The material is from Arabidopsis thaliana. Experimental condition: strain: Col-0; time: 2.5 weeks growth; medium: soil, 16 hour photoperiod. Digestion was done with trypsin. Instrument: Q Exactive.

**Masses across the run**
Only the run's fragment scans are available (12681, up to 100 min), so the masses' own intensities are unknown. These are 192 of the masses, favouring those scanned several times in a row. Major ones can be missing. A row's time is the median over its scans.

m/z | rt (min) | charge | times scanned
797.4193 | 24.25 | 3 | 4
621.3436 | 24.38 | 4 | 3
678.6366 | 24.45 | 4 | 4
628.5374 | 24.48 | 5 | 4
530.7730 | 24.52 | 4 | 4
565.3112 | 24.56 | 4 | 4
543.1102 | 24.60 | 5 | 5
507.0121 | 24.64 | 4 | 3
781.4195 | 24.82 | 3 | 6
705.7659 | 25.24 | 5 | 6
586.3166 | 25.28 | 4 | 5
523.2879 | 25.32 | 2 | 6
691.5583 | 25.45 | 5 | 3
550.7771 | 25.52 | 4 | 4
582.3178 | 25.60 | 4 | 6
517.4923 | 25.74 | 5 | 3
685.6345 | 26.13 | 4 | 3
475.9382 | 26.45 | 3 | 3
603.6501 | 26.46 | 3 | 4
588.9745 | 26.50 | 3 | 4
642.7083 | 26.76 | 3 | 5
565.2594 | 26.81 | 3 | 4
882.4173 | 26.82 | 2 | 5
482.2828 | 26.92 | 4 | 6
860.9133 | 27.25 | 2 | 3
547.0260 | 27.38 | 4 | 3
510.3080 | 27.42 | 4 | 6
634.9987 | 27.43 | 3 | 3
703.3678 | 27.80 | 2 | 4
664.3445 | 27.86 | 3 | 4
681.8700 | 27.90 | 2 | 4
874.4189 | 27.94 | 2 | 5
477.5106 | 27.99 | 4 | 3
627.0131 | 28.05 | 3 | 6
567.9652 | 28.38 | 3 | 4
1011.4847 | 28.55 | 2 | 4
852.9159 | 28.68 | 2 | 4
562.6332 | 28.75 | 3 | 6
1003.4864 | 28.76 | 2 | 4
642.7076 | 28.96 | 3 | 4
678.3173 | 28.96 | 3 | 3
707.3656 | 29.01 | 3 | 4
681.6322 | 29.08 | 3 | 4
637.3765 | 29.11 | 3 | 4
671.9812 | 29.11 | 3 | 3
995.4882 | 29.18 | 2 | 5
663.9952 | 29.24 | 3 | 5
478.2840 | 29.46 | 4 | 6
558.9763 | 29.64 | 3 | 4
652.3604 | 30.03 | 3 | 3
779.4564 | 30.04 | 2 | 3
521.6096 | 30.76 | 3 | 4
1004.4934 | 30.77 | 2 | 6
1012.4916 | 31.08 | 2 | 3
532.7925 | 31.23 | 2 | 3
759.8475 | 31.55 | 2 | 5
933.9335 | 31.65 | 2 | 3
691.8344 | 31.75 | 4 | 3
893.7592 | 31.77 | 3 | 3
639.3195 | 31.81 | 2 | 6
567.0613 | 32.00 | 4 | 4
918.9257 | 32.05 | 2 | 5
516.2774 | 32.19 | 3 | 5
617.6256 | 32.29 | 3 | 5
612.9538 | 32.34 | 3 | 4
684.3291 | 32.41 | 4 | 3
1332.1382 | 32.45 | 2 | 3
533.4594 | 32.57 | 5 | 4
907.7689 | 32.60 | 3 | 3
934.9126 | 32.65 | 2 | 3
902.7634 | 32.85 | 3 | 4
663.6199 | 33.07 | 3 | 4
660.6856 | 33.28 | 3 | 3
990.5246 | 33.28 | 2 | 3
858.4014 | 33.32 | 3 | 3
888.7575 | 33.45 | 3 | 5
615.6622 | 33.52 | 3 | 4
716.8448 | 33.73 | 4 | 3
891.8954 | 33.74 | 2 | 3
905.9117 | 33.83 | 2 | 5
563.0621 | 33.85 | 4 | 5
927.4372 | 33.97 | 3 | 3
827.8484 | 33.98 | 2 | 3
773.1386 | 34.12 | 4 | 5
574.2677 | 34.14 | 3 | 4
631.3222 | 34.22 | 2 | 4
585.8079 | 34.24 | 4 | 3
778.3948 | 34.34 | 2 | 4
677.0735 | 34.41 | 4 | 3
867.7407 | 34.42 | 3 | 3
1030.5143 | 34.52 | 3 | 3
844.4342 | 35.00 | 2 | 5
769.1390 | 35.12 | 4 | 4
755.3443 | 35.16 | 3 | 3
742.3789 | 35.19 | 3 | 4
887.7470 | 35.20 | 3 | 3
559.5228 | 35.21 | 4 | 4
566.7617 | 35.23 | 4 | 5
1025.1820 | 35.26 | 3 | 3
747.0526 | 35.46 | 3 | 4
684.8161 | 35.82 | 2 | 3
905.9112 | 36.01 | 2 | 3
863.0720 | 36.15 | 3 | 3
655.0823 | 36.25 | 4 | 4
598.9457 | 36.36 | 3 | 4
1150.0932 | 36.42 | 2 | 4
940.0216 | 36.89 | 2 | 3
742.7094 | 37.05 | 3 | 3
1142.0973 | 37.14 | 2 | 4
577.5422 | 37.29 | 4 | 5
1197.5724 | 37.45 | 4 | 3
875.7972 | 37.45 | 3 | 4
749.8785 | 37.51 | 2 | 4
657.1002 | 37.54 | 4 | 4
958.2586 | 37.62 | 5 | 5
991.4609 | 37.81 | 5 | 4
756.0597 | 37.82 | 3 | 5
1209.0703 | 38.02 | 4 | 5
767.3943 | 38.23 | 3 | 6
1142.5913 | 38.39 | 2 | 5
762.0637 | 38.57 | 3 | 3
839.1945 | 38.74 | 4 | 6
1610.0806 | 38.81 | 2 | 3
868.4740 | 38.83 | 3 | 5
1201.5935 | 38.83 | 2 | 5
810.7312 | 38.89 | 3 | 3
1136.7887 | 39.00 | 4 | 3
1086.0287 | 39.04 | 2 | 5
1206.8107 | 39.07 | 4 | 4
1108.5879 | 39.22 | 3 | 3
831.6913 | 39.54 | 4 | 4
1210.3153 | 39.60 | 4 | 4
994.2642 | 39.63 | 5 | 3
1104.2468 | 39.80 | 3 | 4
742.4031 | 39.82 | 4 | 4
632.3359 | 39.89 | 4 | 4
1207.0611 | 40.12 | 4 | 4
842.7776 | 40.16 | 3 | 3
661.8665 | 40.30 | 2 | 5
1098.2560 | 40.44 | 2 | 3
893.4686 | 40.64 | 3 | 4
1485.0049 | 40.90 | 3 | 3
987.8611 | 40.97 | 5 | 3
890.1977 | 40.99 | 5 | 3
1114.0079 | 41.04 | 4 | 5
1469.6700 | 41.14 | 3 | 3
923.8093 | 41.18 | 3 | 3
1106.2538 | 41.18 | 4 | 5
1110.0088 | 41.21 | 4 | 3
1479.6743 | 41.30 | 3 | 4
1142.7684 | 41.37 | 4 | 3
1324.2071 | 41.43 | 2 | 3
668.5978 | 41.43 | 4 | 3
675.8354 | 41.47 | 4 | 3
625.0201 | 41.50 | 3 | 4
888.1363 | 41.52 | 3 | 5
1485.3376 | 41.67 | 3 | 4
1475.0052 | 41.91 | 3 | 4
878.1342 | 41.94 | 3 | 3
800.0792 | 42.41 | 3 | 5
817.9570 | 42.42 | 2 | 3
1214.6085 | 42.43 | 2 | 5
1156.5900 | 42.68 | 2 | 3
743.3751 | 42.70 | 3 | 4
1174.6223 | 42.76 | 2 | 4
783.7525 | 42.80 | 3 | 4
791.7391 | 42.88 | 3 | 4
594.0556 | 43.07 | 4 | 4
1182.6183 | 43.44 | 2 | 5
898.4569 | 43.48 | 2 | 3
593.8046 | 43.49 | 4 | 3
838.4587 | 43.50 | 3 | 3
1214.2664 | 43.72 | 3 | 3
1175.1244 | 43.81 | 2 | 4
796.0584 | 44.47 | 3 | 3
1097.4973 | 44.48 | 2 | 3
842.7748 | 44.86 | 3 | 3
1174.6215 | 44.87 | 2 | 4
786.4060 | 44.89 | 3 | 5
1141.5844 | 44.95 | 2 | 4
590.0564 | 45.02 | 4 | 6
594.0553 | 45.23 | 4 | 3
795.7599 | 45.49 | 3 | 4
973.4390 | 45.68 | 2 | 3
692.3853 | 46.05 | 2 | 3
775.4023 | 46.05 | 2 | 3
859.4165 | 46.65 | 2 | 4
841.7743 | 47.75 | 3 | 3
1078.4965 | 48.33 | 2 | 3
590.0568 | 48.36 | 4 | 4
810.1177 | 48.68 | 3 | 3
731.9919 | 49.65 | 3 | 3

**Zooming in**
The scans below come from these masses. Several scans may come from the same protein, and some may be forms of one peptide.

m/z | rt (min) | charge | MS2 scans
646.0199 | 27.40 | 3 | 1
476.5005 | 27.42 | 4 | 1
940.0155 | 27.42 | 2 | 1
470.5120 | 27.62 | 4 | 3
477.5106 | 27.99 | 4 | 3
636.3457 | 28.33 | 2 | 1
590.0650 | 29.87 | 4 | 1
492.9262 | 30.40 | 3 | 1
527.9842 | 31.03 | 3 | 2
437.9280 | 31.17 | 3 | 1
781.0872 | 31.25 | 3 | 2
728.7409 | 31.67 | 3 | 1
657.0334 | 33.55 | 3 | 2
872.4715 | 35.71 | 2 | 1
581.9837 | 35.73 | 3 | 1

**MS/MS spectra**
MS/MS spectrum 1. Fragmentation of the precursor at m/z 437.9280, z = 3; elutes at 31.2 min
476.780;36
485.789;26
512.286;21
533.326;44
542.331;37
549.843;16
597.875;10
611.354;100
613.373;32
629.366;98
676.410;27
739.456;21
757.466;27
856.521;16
ID: DIINVKP(+15.99)LIDR
P(correct): 70%
Other possibilities: something else, 30%
Marked peaks: 629.366: y5, 757.466: y6, 856.521: y7, 485.789: y8^2, 542.331: y9^2, 611.354: y5-18, 739.456: y6-18, 476.780: y8-18^2, 533.326: y9-18^2

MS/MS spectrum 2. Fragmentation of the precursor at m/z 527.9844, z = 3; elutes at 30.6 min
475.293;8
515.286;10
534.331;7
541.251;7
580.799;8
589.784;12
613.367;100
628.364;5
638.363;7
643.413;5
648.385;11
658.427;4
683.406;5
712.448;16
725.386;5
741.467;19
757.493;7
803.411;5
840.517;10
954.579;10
ID: SAKDIINVKPLIDR
P(correct): 99%
Marked peaks: 613.367: y5, 741.467: y6, 840.517: y7, 954.579: y8, 534.331: y9^2, 648.385: y11^2, 712.448: y12^2, 475.293: y12^3, 515.286: b5, 628.364: b6, 725.386: b7-17

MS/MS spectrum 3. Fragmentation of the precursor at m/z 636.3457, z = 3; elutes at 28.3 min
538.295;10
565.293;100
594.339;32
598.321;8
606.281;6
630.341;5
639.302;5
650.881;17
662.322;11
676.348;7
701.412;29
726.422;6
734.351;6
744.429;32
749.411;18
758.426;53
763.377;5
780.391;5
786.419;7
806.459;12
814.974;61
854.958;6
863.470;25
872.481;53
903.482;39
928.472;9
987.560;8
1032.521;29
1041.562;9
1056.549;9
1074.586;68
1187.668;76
ID: YDLNTIISS(+27.99)KPKDEKK
P(correct): 55%
Other possibilities: YDLNTIISSK(+27.99)PKDEKK, 20%; YDLNTIIS(+27.99)SKPKDEKK, 15%
These differ only in where the modification sits.
Marked peaks, assuming the first: 744.429: y6, 987.560: y8, 1074.586: y9, 1187.668: y10, 594.339: y10^2, 650.881: y11^2, 701.412: y12^2, 758.426: y13^2, 814.974: y14^2, 872.481: y15^2, 726.422: y6-18, 806.459: y14-17^2, 863.470: y15-18^2, 630.341: parent-18^3, 598.321: internal PKDEK

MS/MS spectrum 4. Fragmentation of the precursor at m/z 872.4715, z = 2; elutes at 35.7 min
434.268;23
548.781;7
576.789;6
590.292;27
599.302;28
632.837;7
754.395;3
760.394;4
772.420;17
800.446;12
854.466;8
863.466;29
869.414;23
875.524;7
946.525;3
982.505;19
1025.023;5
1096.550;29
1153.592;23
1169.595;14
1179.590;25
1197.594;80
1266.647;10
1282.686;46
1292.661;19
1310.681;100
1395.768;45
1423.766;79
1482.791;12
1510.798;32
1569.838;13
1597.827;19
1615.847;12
ID: ASYLRYDLNTIISSK
P(correct): 99%
Marked peaks: 434.268: y4, 875.524: y8, 754.395: b6, 869.414: b7, 982.505: b8, 1096.550: b9, 548.781: b9^2, 1197.594: b10, 599.302: b10^2, 1310.681: b11, 1423.766: b12, 1510.798: b13, 1597.827: b14, 1179.590: b10-18, 590.292: b10-18^2, 1292.661: b11-18, 1169.595: a10, 1282.686: a11, 1395.768: a12, 1569.838: a14, 863.466: parent-18^2

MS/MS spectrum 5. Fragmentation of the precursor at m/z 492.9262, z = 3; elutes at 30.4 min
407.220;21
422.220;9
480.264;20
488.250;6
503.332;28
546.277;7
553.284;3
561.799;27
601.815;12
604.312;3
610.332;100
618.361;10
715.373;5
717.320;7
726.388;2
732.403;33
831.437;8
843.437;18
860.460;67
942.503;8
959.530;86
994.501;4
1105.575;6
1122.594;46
ID: AWPYVQNDLRSK
P(correct): 99%
Marked peaks: 503.332: y4, 618.361: y5, 732.403: y6, 860.460: y7, 959.530: y8, 480.264: y8^2, 1122.594: y9, 561.799: y9^2, 610.332: y10^2, 407.220: y10^3, 715.373: y6-17, 843.437: y7-17, 422.220: y7-17^2, 942.503: y8-17, 1105.575: y9-17, 553.284: y9-17^2, 601.815: y10-17^2, 488.250: internal PYVQ, 546.277: internal WPYV, 717.320: internal PYVQND

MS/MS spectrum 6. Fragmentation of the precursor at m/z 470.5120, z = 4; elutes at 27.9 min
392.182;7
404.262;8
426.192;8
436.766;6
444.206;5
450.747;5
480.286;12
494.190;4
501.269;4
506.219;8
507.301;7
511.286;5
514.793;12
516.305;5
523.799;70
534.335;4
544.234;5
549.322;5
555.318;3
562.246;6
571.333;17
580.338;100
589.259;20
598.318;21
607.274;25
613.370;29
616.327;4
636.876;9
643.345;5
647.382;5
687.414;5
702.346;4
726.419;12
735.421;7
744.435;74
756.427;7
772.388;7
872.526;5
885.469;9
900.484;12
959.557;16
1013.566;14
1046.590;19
ID: YDLNTIISSKPKDEKK
P(correct): 99%
Marked peaks: 647.382: y5, 744.435: y6, 872.526: y7, 436.766: y7^2, 959.557: y8, 480.286: y8^2, 1046.590: y9, 523.799: y9^2, 580.338: y10^2, 636.876: y11^2, 687.414: y12^2, 392.182: b3, 506.219: b4, 607.274: b5, 501.269: y4-18, 726.419: y6-18, 514.793: y9-18^2, 571.333: y10-18^2, 735.421: y13-18^2, 589.259: b5-18, 702.346: b6-18, 598.318: internal PKDEK

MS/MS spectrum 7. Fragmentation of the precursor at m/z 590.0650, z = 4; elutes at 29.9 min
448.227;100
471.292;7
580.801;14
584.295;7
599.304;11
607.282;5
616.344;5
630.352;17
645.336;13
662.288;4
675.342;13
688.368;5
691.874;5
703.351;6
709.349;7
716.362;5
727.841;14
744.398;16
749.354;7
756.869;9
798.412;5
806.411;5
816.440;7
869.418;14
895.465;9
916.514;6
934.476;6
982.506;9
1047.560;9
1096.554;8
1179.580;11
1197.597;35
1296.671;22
ID: ASYLRYDLNTIISSKP(+15.99)KDEK
P(correct): 25%
Other possibilities: something else, 75%
Marked peaks: 934.476: y8, 1047.560: y9, 688.368: y12^2, 869.418: b7, 982.506: b8, 1096.554: b9, 1197.597: b10, 599.304: b10^2, 1179.580: b10-18

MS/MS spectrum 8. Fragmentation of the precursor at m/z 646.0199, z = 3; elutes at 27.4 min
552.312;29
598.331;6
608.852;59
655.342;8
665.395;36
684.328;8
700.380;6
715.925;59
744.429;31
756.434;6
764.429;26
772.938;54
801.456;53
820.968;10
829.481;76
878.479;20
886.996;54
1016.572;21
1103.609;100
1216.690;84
ID: YDLNTIISSK(+57.02)PKDEKK
P(correct): 25%
Other possibilities: YDLNTIISSKPK(+57.02)DEKK, 20%; YDLNTIISSKPKDEK(+57.02)K, 20%; something else, 35%
These differ only in where the modification sits.
Marked peaks, assuming the first: 744.429: y6, 1016.572: y8, 1103.609: y9, 552.312: y9^2, 1216.690: y10, 608.852: y10^2, 665.395: y11^2, 715.925: y12^2, 772.938: y13^2, 829.481: y14^2, 886.996: y15^2, 764.429: y13-17^2, 820.968: y14-17^2, 878.479: y15-17^2, 700.380: b12-18^2

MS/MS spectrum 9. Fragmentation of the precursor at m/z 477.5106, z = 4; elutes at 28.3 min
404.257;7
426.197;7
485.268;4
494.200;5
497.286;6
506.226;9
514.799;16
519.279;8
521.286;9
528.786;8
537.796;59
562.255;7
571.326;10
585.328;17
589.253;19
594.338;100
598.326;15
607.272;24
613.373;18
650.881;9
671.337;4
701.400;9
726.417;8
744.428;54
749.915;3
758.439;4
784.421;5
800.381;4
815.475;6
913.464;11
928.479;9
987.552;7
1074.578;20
Against scan 6, this peptide measures about 27.99 Da heavier. Shared peaks include that scan's b4, b5 and y6. Shifted by that mass, divided by the ion's charge: that scan's y8 to 987.552, y9 to 1074.578, y9^2 to 537.796, y10^2 to 594.338, y11^2 to 650.881.
ID: YDLNTIISS(+27.99)KPKDEKK
P(correct): 55%
Other possibilities: YDLNTIISSK(+27.99)PKDEKK, 20%; YDLNTIIS(+27.99)SKPKDEKK, 10%
These differ only in where the modification sits.
Marked peaks, assuming the first: 404.257: y3, 519.279: y4, 744.428: y6, 987.552: y8, 1074.578: y9, 537.796: y9^2, 594.338: y10^2, 650.881: y11^2, 701.400: y12^2, 506.226: b4, 607.272: b5, 726.417: y6-18, 528.786: y9-18^2, 585.328: y10-18^2, 749.915: y13-17^2, 598.326: internal PKDEK

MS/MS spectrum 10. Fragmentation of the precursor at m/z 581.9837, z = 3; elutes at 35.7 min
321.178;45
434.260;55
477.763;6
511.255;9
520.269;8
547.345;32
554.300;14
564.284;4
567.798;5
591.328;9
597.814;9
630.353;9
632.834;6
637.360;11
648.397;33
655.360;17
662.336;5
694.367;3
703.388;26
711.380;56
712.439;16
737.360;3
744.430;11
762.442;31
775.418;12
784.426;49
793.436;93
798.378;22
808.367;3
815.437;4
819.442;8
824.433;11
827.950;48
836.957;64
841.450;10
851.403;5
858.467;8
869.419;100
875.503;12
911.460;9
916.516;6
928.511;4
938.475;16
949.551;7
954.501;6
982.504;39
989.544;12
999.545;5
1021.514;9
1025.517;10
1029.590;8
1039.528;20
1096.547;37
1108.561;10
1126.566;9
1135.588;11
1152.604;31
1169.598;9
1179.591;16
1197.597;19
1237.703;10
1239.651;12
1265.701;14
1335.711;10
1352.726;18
Same neutral mass as scan 4, at another charge and at about the same time. Recurring here: scan 4's b7, b8, b9, b10 and y4.
ID: ASYLRYDLNTIISSK
P(correct): 99%
Marked peaks: 321.178: y3, 434.260: y4, 547.345: y5, 648.397: y6, 762.442: y7, 655.360: y11^2, 793.436: y13^2, 836.957: y14^2, 591.328: b5, 869.419: b7, 982.504: b8, 1096.547: b9, 1197.597: b10, 744.430: y7-18, 784.426: y13-18^2, 827.950: y14-18^2, 737.360: b6-17, 851.403: b7-18, 1179.591: b10-18, 1169.598: a10

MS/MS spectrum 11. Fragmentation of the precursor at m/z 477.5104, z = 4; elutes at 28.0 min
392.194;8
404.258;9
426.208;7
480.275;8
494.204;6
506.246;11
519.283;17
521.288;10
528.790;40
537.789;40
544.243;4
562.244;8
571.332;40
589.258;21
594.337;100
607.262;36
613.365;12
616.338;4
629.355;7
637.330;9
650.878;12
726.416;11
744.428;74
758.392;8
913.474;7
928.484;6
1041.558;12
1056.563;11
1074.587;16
ID: YDLNTIIS(+27.99)SKPKDEKK
P(correct): 20%
Other possibilities: YDLNTIISS(+27.99)KPKDEKK, 15%; YDLNTIISSK(+27.99)PKDEKK, 5%; something else, 60%
These differ only in where the modification sits.
Marked peaks, assuming the first: 404.258: y3, 519.283: y4, 744.428: y6, 480.275: y8^2, 1074.587: y9, 537.789: y9^2, 594.337: y10^2, 650.878: y11^2, 607.262: b5, 629.355: y5-18, 726.416: y6-18, 1056.563: y9-18, 528.790: y9-18^2, 589.258: b5-18

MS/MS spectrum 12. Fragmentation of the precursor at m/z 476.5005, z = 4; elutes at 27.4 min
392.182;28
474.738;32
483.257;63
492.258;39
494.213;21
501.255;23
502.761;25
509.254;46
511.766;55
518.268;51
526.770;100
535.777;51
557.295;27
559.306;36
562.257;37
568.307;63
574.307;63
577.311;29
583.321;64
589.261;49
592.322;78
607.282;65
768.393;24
ID: YDLNTIISSKPKDEKK, carrying an aluminium ion in place of three protons (+23.958 Da) at an undetermined site
P(correct): 40%
Other possibilities: something else, 60%
Marked peaks: 768.393: y6, 492.258: y8^2, 535.777: y9^2, 592.322: y10^2, 392.182: b3, 607.282: b5, 568.307: b10^2, 483.257: y8-18^2, 526.770: y9-18^2, 583.321: y10-18^2, 589.261: b5-18, 559.306: b10-18^2

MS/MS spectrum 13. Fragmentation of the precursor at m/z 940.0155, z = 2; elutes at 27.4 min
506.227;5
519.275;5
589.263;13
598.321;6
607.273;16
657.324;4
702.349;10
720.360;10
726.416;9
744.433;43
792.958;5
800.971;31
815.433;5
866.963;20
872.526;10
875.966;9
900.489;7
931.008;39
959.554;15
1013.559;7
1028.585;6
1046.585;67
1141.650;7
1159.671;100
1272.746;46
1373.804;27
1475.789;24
Same neutral mass as scan 6, in a different charge state and at about the same time. Shared peaks include that scan's b4, b5, y6, y7, y8 and y9.
ID: YDLNTIISSKPKDEKK
P(correct): 99%
Marked peaks: 519.275: y4, 744.433: y6, 872.526: y7, 959.554: y8, 1046.585: y9, 1159.671: y10, 1272.746: y11, 1373.804: y12, 800.971: y14^2, 506.227: b4, 607.273: b5, 720.360: b6, 1475.789: b13, 866.963: b15^2, 726.416: y6-18, 1028.585: y9-18, 1141.650: y10-18, 589.263: b5-18, 702.349: b6-18, 815.433: b7-18, 931.008: parent-18^2, 598.321: internal PKDEK

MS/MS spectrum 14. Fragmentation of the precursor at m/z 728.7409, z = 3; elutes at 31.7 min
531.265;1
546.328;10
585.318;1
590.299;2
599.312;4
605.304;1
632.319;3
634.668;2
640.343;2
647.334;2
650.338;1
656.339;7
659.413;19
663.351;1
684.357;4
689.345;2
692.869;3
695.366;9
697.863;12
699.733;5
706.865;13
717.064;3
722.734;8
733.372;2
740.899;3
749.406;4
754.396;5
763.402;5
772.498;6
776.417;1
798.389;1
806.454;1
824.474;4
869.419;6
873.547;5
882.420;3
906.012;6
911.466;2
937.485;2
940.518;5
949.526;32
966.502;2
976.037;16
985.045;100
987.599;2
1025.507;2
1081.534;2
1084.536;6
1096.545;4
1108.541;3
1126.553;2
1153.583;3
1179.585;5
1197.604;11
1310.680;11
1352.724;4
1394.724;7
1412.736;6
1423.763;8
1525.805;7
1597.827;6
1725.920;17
ID: SKASYLRYDLNTIISSKPK
P(correct): 99%
Marked peaks: 546.328: y5, 659.413: y6, 772.498: y7, 873.547: y8, 987.599: y9, 824.474: y14^2, 906.012: y15^2, 949.526: y16^2, 985.045: y17^2, 699.733: y18^3, 806.454: b7, 1084.536: b9, 599.312: b10^2, 656.339: b11^2, 1412.736: b12, 706.865: b12^2, 1525.805: b13, 763.402: b13^2, 1725.920: b15, 940.518: y16-18^2, 976.037: y17-18^2, 647.334: b11-18^2, 1394.724: b12-18, 697.863: b12-18^2, 754.396: b13-18^2, 722.734: parent-18^3

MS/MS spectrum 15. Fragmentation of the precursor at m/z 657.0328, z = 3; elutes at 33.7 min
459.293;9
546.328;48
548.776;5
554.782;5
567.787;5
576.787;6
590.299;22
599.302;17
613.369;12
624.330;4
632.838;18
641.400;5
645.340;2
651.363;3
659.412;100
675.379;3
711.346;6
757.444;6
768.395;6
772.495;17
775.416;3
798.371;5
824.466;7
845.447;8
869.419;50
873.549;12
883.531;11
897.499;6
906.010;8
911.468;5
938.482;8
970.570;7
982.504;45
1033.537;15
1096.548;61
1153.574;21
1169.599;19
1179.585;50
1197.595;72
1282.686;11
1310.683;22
Relative to scan 14, the neutral mass is about 215.12 Da lighter. The peaks in common include scan 14's y5, y6, y7, y8 and y15^2. Shifted by that mass, divided by the ion's charge: that scan's b9 to 869.419 (b7 here), b11^2 to 548.776 (b9^2 here), b12 to 1197.595 (b10 here), b12^2 to 599.302 (b10^2 here), b13 to 1310.683 (b11 here).
ID: ASYLRYDLNTIISSKPK
P(correct): 99%
Marked peaks: 459.293: y4, 546.328: y5, 659.412: y6, 772.495: y7, 873.549: y8, 906.010: y15^2, 869.419: b7, 982.504: b8, 1096.548: b9, 548.776: b9^2, 1197.595: b10, 599.302: b10^2, 1310.683: b11, 641.400: y6-18, 970.570: y9-17, 897.499: y15-17^2, 1179.585: b10-18, 590.299: b10-18^2, 1169.599: a10, 1282.686: a11, 651.363: parent-17^3

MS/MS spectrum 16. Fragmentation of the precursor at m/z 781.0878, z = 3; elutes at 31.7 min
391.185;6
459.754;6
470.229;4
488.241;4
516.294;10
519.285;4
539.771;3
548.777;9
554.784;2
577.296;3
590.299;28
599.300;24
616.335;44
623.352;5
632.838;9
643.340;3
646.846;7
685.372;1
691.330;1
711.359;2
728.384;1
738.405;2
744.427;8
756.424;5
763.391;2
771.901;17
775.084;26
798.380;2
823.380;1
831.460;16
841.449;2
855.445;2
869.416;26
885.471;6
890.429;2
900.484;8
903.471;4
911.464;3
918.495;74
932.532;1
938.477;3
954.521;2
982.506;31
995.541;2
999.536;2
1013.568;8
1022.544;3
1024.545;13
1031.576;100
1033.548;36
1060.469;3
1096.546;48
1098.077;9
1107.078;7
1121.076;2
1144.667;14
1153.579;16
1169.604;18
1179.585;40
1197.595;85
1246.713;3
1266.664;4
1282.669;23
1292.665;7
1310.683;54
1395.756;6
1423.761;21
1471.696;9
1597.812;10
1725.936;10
Compared with scan 15, the neutral mass is about 372.17 Da heavier. Shared peaks include that scan's b7, b8, b9, b9^2, b10, b10^2 and b11. Shifted by that mass: that scan's y4 to 831.460 (y7 here), y5 to 918.495 (y8 here), y6 to 1031.576 (y9 here), y7 to 1144.667 (y10 here).
ID: ASYLRYDLNTIISSKPKDEK
P(correct): 99%
Marked peaks: 391.185: y3, 519.285: y4, 616.335: y5, 744.427: y6, 831.460: y7, 918.495: y8, 459.754: y8^2, 1031.576: y9, 516.294: y9^2, 1144.667: y10, 623.352: y11^2, 869.416: b7, 982.506: b8, 1096.546: b9, 548.777: b9^2, 1197.595: b10, 599.300: b10^2, 1310.683: b11, 1423.761: b12, 1597.812: b14, 1725.936: b15, 1033.548: b18^2, 1098.077: b19^2, 900.484: y8-18, 1013.568: y9-18, 539.771: b9-18^2, 1179.585: b10-18, 590.299: b10-18^2, 1292.665: b11-18, 646.846: b11-18^2, 903.471: b16-17^2, 1024.545: b18-18^2, 1169.604: a10, 775.084: parent-18^3, 470.229: internal PKDE

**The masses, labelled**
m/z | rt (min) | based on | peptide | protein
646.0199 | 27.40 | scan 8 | YDLNTIISSK(+57.02)PKDEKK (only a guess) | PSBQ1, if the peptide is right
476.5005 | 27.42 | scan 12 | YDLNTIISSKPKDEKK and an aluminium ion in place of three protons (+23.958 Da), position not fixed by the fragments (only a guess) | PSBQ1, if the peptide is right
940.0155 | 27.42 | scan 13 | YDLNTIISSKPKDEKK | PSBQ1
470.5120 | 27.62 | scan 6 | YDLNTIISSKPKDEKK | PSBQ1
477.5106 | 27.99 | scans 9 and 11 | YDLNTIISS(+27.99)KPKDEKK (site uncertain) | PSBQ1
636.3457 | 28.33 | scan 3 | YDLNTIISS(+27.99)KPKDEKK (site uncertain) | PSBQ1
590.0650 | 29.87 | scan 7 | ASYLRYDLNTIISSKP(+15.99)KDEK (only a guess) | PSBQ1, if the peptide is right
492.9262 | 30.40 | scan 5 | AWPYVQNDLRSK | PSBQ1
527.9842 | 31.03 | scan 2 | SAKDIINVKPLIDR | PSBQ1
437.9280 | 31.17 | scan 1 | DIINVKP(+15.99)LIDR (uncertain) | PSBQ1, if the peptide is right
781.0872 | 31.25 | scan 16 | ASYLRYDLNTIISSKPKDEK | PSBQ1
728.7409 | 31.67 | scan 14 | SKASYLRYDLNTIISSKPK | PSBQ1
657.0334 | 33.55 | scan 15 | ASYLRYDLNTIISSKPK | PSBQ1
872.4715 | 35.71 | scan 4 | ASYLRYDLNTIISSK | PSBQ1
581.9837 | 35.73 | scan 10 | ASYLRYDLNTIISSK | PSBQ1

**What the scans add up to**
- Scans 2, 3, 4, 5, 6, 9, 10, 13, 14, 15 and 16: 7 peptides of Oxygen-evolving enhancer protein 3-1, chloroplastic (PSBQ1, Q9XFT3). These scans cover residues 130-143 and 145-177 of its 224 residues. Scans 1, 7, 8, 11 and 12 may belong here too.